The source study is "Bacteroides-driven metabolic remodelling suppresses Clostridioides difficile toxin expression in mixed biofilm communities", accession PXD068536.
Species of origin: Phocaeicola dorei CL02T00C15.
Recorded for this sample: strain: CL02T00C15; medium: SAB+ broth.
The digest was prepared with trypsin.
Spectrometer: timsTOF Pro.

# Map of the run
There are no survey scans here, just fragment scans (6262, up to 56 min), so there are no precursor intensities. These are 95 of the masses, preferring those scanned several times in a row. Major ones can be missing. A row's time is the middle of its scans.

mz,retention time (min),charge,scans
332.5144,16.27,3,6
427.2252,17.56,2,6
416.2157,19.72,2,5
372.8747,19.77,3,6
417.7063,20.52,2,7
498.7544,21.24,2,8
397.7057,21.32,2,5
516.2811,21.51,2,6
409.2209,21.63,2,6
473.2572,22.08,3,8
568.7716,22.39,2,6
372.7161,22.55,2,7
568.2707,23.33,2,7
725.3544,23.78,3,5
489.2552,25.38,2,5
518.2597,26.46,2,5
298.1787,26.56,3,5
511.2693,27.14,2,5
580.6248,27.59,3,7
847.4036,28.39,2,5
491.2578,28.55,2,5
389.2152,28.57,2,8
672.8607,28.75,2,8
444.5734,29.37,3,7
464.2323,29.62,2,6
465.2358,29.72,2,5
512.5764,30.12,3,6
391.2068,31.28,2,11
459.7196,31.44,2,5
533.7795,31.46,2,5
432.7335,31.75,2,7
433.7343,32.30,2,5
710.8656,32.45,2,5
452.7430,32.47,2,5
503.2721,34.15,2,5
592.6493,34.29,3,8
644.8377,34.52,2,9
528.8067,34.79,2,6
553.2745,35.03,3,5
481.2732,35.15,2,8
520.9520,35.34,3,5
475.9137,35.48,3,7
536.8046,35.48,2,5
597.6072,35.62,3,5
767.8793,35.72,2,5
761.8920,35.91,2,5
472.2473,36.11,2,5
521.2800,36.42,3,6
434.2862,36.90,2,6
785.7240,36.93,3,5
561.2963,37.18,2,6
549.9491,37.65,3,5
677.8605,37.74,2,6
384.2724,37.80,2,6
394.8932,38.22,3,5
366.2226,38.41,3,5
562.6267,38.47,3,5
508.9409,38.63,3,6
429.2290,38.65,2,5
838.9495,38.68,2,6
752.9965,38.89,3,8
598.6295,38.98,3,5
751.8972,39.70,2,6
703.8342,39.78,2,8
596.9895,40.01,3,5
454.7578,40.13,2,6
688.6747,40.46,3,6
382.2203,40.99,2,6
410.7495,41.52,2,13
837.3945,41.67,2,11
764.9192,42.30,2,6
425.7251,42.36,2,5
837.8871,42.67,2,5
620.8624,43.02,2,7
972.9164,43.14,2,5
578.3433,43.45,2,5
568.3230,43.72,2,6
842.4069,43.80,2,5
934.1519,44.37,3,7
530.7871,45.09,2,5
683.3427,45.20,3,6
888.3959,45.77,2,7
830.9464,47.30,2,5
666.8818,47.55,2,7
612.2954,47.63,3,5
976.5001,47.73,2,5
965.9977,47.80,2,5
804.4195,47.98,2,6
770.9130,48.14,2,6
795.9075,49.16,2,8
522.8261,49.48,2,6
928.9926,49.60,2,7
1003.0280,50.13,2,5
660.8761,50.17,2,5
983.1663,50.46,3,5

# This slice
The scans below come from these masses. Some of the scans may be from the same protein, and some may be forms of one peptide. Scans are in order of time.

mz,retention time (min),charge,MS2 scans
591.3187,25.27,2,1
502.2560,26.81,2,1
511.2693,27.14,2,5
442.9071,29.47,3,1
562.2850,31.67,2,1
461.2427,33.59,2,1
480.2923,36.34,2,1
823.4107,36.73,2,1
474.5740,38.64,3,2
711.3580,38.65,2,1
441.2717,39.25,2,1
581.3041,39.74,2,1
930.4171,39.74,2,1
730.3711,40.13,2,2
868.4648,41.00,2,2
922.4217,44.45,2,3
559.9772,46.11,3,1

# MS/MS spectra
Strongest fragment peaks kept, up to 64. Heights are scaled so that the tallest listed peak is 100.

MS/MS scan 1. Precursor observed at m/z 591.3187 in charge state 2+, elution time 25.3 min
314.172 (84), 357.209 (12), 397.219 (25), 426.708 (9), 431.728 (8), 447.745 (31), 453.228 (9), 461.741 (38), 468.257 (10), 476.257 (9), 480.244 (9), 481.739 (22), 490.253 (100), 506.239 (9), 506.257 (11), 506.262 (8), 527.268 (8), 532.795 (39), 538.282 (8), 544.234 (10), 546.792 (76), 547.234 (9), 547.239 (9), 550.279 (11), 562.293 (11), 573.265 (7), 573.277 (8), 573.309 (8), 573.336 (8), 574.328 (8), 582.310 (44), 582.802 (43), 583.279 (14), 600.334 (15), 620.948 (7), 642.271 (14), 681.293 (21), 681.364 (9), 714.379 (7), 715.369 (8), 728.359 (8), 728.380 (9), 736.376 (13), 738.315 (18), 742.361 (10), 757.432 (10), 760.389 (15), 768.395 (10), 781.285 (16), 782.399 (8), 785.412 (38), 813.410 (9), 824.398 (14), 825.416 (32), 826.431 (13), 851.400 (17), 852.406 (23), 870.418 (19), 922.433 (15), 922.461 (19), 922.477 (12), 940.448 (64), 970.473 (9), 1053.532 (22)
Call: KIDGSVNAHGIA
ID confidence: confident
Next best: none close
Protein: Malonyl CoA-acyl carrier protein transacylase (fabD, A0A5C6KSH2)
Marked peaks:
m/z 357.209: b3
m/z 397.219: y4
m/z 453.228: b9-NH3(2+)
m/z 461.741: b9(2+)
m/z 468.257: y5
m/z 481.739: b10-NH3(2+)
m/z 490.253: b10(2+)
m/z 527.268: y11(2+)
m/z 538.282: b11-NH3(2+)
m/z 546.792: b11(2+)
m/z 582.310: y6
m/z 582.802: precursor-NH3(2+)
m/z 600.334: b6
m/z 681.364: y7
m/z 714.379: b7
m/z 768.395: y8
m/z 785.412: b8
m/z 825.416: y9
m/z 922.433: y10-H2O
m/z 922.477: b9
m/z 940.448: y10
m/z 1053.532: y11

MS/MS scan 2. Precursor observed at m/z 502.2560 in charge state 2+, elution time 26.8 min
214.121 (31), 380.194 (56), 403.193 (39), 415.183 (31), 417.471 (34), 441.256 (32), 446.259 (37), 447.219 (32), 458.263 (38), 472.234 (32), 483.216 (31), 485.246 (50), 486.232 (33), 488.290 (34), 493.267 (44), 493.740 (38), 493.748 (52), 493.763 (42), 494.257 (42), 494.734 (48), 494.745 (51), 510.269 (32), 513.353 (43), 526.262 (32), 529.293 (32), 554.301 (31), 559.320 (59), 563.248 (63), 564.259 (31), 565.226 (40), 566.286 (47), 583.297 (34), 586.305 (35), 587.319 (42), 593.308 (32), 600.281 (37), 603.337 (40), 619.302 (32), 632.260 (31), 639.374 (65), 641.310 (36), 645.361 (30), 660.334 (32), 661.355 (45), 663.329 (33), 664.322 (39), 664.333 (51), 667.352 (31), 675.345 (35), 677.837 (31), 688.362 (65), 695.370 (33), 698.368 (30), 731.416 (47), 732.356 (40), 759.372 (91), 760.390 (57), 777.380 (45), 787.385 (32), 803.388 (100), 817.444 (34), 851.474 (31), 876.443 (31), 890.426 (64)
Call: unidentified

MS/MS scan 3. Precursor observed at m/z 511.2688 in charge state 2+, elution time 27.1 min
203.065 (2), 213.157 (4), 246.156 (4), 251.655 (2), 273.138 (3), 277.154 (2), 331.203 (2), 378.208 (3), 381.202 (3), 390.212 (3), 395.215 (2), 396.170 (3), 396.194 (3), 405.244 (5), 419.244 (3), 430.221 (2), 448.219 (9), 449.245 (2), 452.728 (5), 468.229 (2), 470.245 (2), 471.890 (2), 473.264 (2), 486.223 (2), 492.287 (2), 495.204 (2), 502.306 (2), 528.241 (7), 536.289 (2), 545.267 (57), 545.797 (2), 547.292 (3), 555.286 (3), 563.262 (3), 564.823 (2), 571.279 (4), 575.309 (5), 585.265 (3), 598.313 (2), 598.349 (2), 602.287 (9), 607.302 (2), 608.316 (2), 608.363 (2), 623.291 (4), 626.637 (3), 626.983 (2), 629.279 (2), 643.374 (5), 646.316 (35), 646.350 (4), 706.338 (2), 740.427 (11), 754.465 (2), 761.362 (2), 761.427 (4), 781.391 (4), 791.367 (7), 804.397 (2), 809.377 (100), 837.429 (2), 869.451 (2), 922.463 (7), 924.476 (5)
Call: VIYTPSDAR
ID confidence: confident
Next best: none close
Protein: Transglutaminase domain-containing protein (RVH45_23580, A0AAE4LZI8)
Marked peaks:
m/z 203.065: int. SD
m/z 213.157: b2
m/z 246.156: y2
m/z 273.138: y5(2+)
m/z 277.154: int. IY
m/z 448.219: y4
m/z 452.728: y8-H2O(2+)
m/z 528.241: y5-NH3
m/z 545.267: y5
m/z 646.316: y6
m/z 791.367: y7-H2O
m/z 809.377: y7
m/z 922.463: y8

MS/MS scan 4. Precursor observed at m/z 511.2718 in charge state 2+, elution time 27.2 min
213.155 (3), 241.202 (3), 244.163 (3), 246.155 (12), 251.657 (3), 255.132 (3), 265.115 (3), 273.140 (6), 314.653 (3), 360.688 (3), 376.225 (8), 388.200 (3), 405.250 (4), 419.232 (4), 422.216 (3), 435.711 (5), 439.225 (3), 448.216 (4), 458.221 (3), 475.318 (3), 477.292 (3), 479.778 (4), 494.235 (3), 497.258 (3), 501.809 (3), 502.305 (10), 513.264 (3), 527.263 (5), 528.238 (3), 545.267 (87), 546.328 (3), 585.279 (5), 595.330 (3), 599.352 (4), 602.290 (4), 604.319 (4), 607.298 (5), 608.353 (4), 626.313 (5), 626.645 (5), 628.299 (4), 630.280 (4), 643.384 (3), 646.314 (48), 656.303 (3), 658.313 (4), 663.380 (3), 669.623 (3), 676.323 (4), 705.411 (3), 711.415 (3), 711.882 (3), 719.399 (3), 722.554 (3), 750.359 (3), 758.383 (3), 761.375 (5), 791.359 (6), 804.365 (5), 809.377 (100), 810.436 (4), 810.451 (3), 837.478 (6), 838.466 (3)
The same precursor as scan 3 and at about the same time. Recurring here: scan 3's y2, y4, y5, y5(2+), y6 and y7.
Call: VIYTPSDAR
ID confidence: confident
Next best: none close
Protein: Transglutaminase domain-containing protein (RVH45_23580, A0AAE4LZI8)
Marked peaks:
m/z 246.155: y2
m/z 273.140: y5(2+)
m/z 314.653: y6-H2O(2+)
m/z 376.225: b3
m/z 448.216: y4
m/z 527.263: y5-H2O
m/z 528.238: y5-NH3
m/z 545.267: y5
m/z 628.299: y6-H2O
m/z 646.314: y6
m/z 758.383: b7-H2O
m/z 791.359: y7-H2O
m/z 809.377: y7

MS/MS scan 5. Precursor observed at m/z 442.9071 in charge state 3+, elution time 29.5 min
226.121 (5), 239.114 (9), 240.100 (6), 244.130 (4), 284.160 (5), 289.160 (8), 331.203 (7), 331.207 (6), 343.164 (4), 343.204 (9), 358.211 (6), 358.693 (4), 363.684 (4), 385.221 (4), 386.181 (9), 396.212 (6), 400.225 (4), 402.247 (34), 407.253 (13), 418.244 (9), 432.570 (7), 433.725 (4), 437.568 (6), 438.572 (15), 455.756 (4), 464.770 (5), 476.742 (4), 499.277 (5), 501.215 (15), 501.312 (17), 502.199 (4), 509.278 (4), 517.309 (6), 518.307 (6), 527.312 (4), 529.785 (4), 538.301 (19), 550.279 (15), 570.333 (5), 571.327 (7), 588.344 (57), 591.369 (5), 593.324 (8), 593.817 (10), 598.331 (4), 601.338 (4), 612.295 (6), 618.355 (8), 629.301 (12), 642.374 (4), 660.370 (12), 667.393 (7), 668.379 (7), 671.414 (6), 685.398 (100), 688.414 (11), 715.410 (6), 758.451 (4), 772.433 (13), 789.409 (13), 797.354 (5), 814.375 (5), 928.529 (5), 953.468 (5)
Call: KVFYEELKDR
ID confidence: fairly confident
Next best: none close
Protein: Transglutaminase domain-containing protein (RVH45_23580, A0AAE4LZI8)
Marked peaks:
m/z 358.211: b3-NH3
m/z 400.225: y3-H2O
m/z 418.244: y3
m/z 476.742: y7(2+)
m/z 538.301: b4
m/z 550.279: y8(2+)
m/z 660.370: y5
m/z 789.409: y6

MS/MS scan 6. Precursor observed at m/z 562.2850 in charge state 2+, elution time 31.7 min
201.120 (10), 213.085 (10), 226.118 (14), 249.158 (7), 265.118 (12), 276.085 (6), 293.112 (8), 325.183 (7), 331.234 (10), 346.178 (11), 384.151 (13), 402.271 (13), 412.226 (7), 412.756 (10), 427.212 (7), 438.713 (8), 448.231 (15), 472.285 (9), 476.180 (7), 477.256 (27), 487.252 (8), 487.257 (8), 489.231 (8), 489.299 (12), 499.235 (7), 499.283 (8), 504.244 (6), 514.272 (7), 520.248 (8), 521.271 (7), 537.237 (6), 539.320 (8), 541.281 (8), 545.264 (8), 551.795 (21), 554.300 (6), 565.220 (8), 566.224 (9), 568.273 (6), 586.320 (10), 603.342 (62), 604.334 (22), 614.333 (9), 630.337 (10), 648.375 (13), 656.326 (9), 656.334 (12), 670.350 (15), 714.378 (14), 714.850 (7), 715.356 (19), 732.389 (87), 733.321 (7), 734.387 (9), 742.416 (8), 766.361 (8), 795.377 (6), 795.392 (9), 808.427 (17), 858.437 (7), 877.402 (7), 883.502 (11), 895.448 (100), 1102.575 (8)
Call: DLYENSALAK
ID confidence: confident
Next best: none close
Protein: Malonyl CoA-acyl carrier protein transacylase (fabD, A0A5C6KSH2)
Marked peaks:
m/z 201.120: a2
m/z 265.118: int. YE-CO
m/z 293.112: int. YE
m/z 331.234: y3
m/z 402.271: y4
m/z 448.231: y8(2+)
m/z 472.285: y5-NH3
m/z 489.299: y5
m/z 586.320: y6-NH3
m/z 603.342: y6
m/z 714.378: y7-H2O
m/z 715.356: y7-NH3
m/z 732.389: y7
m/z 895.448: y8

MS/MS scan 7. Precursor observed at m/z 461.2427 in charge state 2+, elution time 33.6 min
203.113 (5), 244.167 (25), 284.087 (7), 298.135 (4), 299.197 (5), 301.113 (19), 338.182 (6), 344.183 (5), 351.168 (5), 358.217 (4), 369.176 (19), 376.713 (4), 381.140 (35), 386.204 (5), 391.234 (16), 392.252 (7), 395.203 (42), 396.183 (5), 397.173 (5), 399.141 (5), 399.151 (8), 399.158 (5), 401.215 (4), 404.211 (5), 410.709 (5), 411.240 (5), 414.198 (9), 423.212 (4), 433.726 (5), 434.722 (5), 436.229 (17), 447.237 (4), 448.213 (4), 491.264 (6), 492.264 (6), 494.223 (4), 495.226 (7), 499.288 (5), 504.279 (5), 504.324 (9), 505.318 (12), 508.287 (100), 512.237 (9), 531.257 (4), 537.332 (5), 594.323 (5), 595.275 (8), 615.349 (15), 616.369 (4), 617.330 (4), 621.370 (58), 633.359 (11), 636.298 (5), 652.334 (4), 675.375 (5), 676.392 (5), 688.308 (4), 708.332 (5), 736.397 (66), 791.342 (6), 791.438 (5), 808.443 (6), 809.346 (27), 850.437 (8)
Call: ANDILGYR
ID confidence: confident
Next best: none close
Protein: Malonyl CoA-acyl carrier protein transacylase (fabD, A0A5C6KSH2)
Marked peaks:
m/z 284.087: b3-NH3
m/z 301.113: b3
m/z 338.182: y2
m/z 386.204: a4
m/z 395.203: y3
m/z 396.183: b4-H2O
m/z 397.173: b4-NH3
m/z 414.198: b4
m/z 491.264: y4-NH3
m/z 508.287: y4
m/z 621.370: y5
m/z 736.397: y6
m/z 850.437: y7

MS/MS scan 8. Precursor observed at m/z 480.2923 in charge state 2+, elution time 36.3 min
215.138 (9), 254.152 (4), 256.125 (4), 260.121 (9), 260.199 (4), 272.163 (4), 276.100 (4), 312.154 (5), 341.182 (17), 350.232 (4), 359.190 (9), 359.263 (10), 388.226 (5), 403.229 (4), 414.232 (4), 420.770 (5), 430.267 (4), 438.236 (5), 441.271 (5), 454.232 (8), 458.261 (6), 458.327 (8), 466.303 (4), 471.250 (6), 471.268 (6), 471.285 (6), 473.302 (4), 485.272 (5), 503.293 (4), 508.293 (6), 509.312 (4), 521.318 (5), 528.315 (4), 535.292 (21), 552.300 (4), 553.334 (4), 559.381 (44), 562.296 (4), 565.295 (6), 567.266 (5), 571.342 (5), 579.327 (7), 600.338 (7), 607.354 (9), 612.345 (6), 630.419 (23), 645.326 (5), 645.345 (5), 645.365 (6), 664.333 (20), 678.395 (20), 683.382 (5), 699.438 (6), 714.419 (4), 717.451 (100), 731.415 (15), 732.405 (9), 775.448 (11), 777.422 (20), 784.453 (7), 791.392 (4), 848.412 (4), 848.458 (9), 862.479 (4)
Call: EISATVVLK
ID confidence: confident
Next best: none close
Protein: N-succinylornithine carbamoyltransferase (argF', A0A412ZH87)
Marked peaks:
m/z 215.138: a2
m/z 260.199: y2
m/z 272.163: int. ISA
m/z 312.154: b3-H2O
m/z 359.190: int. SATV
m/z 359.263: y3
m/z 458.327: y4
m/z 471.285: precursor-H2O(2+)
m/z 559.381: y5
m/z 630.419: y6
m/z 699.438: y7-H2O
m/z 717.451: y7

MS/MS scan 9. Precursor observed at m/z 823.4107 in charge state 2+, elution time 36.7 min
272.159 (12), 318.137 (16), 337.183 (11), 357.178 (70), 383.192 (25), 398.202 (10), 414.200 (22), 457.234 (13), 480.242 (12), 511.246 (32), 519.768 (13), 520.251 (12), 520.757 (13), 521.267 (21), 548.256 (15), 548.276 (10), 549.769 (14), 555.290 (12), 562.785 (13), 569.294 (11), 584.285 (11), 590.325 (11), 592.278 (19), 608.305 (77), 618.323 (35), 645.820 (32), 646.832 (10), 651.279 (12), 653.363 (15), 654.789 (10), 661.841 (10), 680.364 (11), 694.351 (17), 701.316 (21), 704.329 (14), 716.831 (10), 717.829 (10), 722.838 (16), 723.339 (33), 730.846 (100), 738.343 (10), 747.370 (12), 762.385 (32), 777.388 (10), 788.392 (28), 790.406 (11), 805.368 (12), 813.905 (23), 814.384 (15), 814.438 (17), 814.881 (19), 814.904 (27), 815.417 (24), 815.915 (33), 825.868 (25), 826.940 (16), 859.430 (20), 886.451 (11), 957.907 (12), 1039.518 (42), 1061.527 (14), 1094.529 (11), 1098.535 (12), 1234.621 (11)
Call: not identified

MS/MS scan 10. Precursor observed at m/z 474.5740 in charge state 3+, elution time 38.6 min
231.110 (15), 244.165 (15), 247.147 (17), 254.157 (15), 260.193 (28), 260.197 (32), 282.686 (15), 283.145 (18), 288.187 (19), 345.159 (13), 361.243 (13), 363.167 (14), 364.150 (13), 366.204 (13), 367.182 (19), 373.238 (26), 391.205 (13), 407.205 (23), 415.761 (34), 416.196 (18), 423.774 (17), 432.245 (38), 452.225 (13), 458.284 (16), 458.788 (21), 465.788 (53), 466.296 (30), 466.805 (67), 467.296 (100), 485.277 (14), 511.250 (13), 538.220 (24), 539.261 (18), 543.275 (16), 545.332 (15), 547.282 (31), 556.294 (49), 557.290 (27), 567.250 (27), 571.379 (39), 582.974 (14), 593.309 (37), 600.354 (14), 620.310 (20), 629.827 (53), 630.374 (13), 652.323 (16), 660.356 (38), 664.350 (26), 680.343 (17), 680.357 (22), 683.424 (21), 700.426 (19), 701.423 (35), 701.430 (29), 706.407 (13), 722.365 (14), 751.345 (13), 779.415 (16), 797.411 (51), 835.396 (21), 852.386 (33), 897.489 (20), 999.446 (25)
Call: YFTNVHDLGDLK
ID confidence: confident
Next best: none close
Protein: N-succinylornithine carbamoyltransferase (argF', A0A412ZH87)
Marked peaks:
m/z 260.197: y2
m/z 283.145: a2
m/z 363.167: int. FTN
m/z 432.245: y4
m/z 452.225: int. TNVH
m/z 545.332: y5
m/z 547.282: y10-H2O(2+)
m/z 556.294: y10(2+)
m/z 629.827: y11(2+)
m/z 660.356: y6
m/z 779.415: y7-H2O
m/z 797.411: y7

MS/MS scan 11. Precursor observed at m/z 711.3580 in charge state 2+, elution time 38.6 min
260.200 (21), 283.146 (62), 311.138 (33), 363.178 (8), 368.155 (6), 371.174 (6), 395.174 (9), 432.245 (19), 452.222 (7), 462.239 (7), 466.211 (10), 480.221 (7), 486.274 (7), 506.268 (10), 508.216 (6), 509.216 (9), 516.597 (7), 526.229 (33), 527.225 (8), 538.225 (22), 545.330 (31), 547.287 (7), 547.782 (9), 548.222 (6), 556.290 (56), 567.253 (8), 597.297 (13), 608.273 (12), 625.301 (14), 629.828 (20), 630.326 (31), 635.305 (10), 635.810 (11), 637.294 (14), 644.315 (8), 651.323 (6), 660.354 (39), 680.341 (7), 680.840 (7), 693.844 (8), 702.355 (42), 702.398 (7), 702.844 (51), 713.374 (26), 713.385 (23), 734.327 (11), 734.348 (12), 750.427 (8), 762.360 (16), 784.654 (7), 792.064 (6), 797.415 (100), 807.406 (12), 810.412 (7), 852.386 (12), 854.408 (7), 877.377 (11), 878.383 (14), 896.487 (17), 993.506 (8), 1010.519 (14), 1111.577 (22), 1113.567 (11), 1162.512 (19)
Same neutral mass as scan 10, at another charge and at about the same time. Recurring here: that scan's y2, y4, y5, y6, y7, y10(2+) and y11(2+).
Call: YFTNVHDLGDLK
ID confidence: confident
Next best: none close
Protein: N-succinylornithine carbamoyltransferase (argF', A0A412ZH87)
Marked peaks:
m/z 260.200: y2
m/z 283.146: a2
m/z 311.138: b2
m/z 432.245: y4
m/z 452.222: int. TNVH
m/z 508.216: b4-H2O
m/z 526.229: b4
m/z 545.330: y5
m/z 547.287: y10-H2O(2+)
m/z 547.782: y10-NH3(2+)
m/z 556.290: y10(2+)
m/z 608.273: b5-NH3
m/z 625.301: b5
m/z 629.828: y11(2+)
m/z 660.354: y6
m/z 702.355: precursor-H2O(2+)
m/z 702.844: precursor-NH3(2+)
m/z 762.360: b6
m/z 797.415: y7
m/z 877.377: b7
m/z 896.487: y8
m/z 993.506: y9-NH3
m/z 1010.519: y9
m/z 1111.577: y10
m/z 1162.512: b10

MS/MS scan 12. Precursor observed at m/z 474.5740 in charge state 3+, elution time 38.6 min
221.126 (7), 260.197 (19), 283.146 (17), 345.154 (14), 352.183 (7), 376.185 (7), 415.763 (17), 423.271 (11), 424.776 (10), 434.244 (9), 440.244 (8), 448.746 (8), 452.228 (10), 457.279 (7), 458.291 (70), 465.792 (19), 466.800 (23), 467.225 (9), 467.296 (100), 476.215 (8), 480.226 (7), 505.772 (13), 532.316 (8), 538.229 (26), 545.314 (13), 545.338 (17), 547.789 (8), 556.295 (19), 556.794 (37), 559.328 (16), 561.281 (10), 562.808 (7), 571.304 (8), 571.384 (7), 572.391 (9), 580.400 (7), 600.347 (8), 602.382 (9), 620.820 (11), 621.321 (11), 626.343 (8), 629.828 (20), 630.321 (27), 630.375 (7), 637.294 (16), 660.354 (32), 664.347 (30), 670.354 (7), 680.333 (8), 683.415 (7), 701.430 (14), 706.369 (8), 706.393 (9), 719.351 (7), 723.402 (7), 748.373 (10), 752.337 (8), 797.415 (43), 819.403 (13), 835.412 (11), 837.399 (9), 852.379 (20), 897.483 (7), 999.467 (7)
The same precursor as scan 10 and at about the same time. The peaks in common include that scan's y2, y5, y6, y7, y10(2+) and y11(2+).
Call: YFTNVHDLGDLK
ID confidence: confident
Next best: none close
Protein: N-succinylornithine carbamoyltransferase (argF', A0A412ZH87)
Marked peaks:
m/z 260.197: y2
m/z 283.146: a2
m/z 448.746: y8(2+)
m/z 452.228: int. TNVH
m/z 505.772: y9(2+)
m/z 545.338: y5
m/z 556.295: y10(2+)
m/z 620.820: y11-H2O(2+)
m/z 621.321: y11-NH3(2+)
m/z 629.828: y11(2+)
m/z 660.354: y6
m/z 797.415: y7

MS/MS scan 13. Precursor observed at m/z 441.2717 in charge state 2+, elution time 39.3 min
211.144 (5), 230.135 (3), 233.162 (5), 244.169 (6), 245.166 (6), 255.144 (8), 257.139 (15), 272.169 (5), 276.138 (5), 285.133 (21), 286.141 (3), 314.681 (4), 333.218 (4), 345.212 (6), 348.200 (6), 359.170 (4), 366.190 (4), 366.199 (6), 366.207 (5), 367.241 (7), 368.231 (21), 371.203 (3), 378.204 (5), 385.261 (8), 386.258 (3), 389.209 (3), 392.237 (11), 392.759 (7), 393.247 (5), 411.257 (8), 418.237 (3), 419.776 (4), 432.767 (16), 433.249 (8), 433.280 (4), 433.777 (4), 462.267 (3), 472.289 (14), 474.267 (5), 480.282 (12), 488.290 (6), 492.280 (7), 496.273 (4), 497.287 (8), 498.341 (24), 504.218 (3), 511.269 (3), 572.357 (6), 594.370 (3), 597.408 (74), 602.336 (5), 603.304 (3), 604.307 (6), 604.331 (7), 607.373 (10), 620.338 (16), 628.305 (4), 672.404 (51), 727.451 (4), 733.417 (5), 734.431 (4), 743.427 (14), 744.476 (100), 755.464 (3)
Call: HFVLPIR
ID confidence: confident
Next best: none close
Protein: Transglutaminase domain-containing protein (RVH45_23580, A0AAE4LZI8)
Marked peaks:
m/z 211.144: int. LP
m/z 257.139: a2
m/z 285.133: b2
m/z 345.212: b6-H2O(2+)
m/z 366.190: b3-H2O
m/z 368.231: y3-NH3
m/z 497.287: b4
m/z 498.341: y4
m/z 597.408: y5
m/z 727.451: y6-NH3
m/z 744.476: y6

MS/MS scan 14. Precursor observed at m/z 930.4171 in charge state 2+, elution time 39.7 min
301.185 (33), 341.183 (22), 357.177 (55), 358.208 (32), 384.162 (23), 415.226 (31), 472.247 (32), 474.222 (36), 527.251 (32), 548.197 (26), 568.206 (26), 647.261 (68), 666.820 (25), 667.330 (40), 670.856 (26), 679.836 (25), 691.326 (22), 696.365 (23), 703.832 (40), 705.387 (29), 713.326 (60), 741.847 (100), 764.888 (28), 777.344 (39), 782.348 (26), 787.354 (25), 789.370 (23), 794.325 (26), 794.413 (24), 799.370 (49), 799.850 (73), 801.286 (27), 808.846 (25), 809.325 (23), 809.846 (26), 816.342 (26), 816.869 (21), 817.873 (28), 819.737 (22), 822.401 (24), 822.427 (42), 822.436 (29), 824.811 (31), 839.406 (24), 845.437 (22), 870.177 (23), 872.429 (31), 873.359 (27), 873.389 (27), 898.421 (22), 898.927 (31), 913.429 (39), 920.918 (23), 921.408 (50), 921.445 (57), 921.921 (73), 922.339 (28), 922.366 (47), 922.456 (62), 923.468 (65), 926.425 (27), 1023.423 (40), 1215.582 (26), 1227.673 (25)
Call: YVDGPDYGGVFQM[Oxidation]NPGK
ID confidence: fairly confident
Next best: none close
Protein: HIT domain-containing protein (CE91St7_41220, A0A076INP5)
Marked peaks:
m/z 301.185: y3
m/z 415.226: y4
m/z 647.261: b6
m/z 713.326: y13(2+)
m/z 741.847: y14(2+)
m/z 921.408: precursor-H2O(2+)
m/z 921.921: precursor-NH3(2+)
m/z 1023.423: b10

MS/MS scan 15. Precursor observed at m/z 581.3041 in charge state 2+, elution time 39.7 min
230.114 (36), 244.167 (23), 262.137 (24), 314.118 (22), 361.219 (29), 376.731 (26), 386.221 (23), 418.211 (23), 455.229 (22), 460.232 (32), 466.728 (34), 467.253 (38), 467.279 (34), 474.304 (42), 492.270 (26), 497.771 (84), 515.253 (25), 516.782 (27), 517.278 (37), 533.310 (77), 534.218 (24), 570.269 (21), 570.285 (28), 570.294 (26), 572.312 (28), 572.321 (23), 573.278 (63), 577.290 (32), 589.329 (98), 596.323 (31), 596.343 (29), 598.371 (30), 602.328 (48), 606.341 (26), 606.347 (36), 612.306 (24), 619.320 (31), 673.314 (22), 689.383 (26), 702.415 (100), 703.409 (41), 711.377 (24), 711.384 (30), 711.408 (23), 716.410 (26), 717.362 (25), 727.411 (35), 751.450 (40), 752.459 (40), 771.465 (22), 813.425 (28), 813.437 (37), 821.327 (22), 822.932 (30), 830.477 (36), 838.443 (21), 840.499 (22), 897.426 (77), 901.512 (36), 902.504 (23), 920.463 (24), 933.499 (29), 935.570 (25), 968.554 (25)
Call: EMAQLDISVR
ID confidence: confident
Next best: none close
Protein: Tetratricopeptide repeat protein (FSA04_10540, A0A5C6L947)
Marked peaks:
m/z 314.118: b3-H2O
m/z 361.219: y3
m/z 474.304: y4
m/z 516.782: y9(2+)
m/z 572.312: y5-NH3
m/z 573.278: b5
m/z 589.329: y5
m/z 702.415: y6
m/z 813.437: y7-NH3
m/z 830.477: y7
m/z 901.512: y8

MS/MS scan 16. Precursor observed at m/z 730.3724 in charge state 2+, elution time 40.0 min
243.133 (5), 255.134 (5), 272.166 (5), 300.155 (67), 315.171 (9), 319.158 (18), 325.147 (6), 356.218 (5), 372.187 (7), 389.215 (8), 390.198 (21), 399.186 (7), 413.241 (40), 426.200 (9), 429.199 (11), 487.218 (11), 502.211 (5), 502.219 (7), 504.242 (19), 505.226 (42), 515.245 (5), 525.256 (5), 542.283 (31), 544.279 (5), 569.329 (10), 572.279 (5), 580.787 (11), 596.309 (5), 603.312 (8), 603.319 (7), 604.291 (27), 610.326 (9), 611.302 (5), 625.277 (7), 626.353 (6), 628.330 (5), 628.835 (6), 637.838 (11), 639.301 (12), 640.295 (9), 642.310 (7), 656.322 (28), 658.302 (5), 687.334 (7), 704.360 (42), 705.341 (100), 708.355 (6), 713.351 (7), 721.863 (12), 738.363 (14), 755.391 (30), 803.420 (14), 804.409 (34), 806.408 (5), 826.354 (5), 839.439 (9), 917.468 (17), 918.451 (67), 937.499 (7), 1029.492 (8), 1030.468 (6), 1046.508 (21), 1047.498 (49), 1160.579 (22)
Call: no reliable match
Some peaks fit a peptide that may have been co-isolated: DALLENVTVDANGK, 2+, precursor 729.87. Ions: b3 300.155, y4 389.215, b4 413.241, y5 504.242, b5 542.283, y6 603.312, b6 656.322, y7 704.360, b7 755.391, y9 917.468, y10 1046.508

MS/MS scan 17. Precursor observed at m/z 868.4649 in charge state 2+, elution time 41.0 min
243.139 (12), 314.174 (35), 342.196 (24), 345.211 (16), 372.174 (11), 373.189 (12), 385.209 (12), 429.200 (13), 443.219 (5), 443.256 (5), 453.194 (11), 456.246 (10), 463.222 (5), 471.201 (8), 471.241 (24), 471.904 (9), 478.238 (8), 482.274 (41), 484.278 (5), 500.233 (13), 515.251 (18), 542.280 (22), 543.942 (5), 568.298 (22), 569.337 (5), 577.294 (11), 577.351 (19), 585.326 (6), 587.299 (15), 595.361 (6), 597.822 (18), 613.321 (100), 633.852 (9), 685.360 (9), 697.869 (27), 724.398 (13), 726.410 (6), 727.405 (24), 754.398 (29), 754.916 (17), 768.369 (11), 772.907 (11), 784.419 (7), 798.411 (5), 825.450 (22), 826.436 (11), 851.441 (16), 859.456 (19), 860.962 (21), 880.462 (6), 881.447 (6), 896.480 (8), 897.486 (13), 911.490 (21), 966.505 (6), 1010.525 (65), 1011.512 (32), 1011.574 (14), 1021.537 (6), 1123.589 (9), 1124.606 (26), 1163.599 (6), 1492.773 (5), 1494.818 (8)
Call: VELEAAINATEIHTPK
ID confidence: confident
Next best: none close
Protein: Malonyl CoA-acyl carrier protein transacylase (fabD, A0A5C6KSH2)
Marked peaks:
m/z 342.196: b3
m/z 345.211: y3
m/z 372.174: int. ELE
m/z 385.209: int. LEAA
m/z 471.241: b4
m/z 482.274: y4
m/z 542.280: b5
m/z 577.351: y5-H2O
m/z 585.326: a6
m/z 595.361: y5
m/z 597.822: y11(2+)
m/z 613.321: b6
m/z 697.869: y13(2+)
m/z 724.398: y6
m/z 726.410: b7
m/z 754.398: y14(2+)
m/z 825.450: y7
m/z 859.456: precursor-H2O(2+)
m/z 896.480: y8
m/z 911.490: b9
m/z 1010.525: y9
m/z 1123.589: y10
m/z 1492.773: b14

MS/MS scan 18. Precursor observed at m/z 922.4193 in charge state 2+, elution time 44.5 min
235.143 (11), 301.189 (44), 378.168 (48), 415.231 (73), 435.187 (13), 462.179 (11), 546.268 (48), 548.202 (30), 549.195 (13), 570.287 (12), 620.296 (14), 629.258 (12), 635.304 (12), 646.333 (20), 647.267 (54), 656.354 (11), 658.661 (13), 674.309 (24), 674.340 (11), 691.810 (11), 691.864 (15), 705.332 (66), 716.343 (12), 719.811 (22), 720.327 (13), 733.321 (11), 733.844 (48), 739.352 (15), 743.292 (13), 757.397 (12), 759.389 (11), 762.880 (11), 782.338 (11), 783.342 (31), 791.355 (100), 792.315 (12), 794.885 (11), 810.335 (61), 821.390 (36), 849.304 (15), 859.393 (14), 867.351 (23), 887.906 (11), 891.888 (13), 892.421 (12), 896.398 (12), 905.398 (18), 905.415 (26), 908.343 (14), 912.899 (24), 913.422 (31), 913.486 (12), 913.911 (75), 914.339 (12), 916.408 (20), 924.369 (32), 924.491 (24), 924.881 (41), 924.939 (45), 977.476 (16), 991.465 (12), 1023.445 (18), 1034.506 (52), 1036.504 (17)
Relative to scan 14, the neutral mass is about 16.00 Da lighter. Recurring here: that scan's b6, b10, y3 and y4. Moved by the same mass, divided by the ion's charge: scan 14's y13(2+) to 705.332, y14(2+) to 733.844.
Call: YVDGPDYGGVFQMNPGK
ID confidence: confident
Next best: none close
Protein: HIT domain-containing protein (CE91St7_41220, A0A076INP5)
Marked peaks:
m/z 235.143: a2
m/z 301.189: y3
m/z 378.168: b3
m/z 415.231: y4
m/z 435.187: b4
m/z 546.268: y5
m/z 629.258: b6-H2O
m/z 647.267: b6
m/z 674.340: y6
m/z 705.332: y13(2+)
m/z 733.844: y14(2+)
m/z 782.338: y15-H2O(2+)
m/z 791.355: y15(2+)
m/z 792.315: b7-H2O
m/z 810.335: b7
m/z 821.390: y7
m/z 867.351: b8
m/z 913.422: precursor-H2O(2+)
m/z 913.911: precursor-NH3(2+)
m/z 924.369: b9
m/z 977.476: y9
m/z 1023.445: b10
m/z 1034.506: y10

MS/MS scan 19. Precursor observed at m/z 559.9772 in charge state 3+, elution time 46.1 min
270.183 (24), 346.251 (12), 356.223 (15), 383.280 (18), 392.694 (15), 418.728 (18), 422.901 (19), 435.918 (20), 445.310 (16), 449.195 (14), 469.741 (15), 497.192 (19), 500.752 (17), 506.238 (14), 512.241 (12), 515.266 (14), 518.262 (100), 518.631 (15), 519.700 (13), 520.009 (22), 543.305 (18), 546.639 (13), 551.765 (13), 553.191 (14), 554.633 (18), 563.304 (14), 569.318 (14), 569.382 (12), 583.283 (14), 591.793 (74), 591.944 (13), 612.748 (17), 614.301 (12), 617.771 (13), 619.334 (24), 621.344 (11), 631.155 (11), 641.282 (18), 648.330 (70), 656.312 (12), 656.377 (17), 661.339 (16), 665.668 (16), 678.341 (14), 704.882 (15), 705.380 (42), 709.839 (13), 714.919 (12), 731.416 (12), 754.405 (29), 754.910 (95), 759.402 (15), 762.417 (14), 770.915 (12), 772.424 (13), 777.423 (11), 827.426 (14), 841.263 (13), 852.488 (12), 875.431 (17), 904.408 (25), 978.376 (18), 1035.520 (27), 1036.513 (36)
Call: GIVLLFPNEEQYKK
ID confidence: fairly confident
Next best: none close
Protein: Transglutaminase domain-containing protein (RVH45_23580, A0AAE4LZI8)
Marked peaks:
m/z 270.183: b3
m/z 469.741: y7(2+)
m/z 518.262: y8(2+)
m/z 583.283: y9-NH3(2+)
m/z 591.793: y9(2+)
m/z 648.330: y10(2+)
m/z 678.341: y5-NH3
m/z 704.882: y11(2+)
m/z 754.405: y12(2+)
m/z 1035.520: y8

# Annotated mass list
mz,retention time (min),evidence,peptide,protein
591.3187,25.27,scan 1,KIDGSVNAHGIA,fabD
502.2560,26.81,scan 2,no label,-
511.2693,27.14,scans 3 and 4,VIYTPSDAR,Transglutaminase domain-containing protein (A0AAE4LZI8)
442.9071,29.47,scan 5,KVFYEELKDR,Transglutaminase domain-containing protein (A0AAE4LZI8)
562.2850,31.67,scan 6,DLYENSALAK,fabD
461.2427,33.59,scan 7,ANDILGYR,fabD
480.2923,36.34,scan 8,EISATVVLK,argF'
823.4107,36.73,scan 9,no label,-
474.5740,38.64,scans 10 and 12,YFTNVHDLGDLK,argF'
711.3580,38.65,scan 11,YFTNVHDLGDLK,argF'
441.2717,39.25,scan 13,HFVLPIR,Transglutaminase domain-containing protein (A0AAE4LZI8)
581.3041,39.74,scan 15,EMAQLDISVR,Tetratricopeptide repeat protein (A0A5C6L947)
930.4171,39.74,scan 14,YVDGPDYGGVFQM[Oxidation]NPGK,HIT domain-containing protein (A0A076INP5)
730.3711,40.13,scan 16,no label,-
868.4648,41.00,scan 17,VELEAAINATEIHTPK,fabD
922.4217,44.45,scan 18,YVDGPDYGGVFQMNPGK,HIT domain-containing protein (A0A076INP5)
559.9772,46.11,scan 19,GIVLLFPNEEQYKK,Transglutaminase domain-containing protein (A0AAE4LZI8)

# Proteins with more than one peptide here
- Scans 1, 6, 7 and 17: 4 peptides of Malonyl CoA-acyl carrier protein transacylase (fabD, A0A5C6KSH2). These scans cover residues 19-28, 34-41, 207-222 and 284-295 of its 295 residues.
- Scans 3, 4, 5, 13 and 19: 4 peptides of Transglutaminase domain-containing protein (RVH45_23580, A0AAE4LZI8). These scans cover residues 114-120, 131-140, 161-169 and 801-814 of its 887 residues.
- Scans 8, 10, 11 and 12: 2 peptides of N-succinylornithine carbamoyltransferase (argF', A0A412ZH87). These scans cover residues 3-14 and 306-314 of its 321 residues.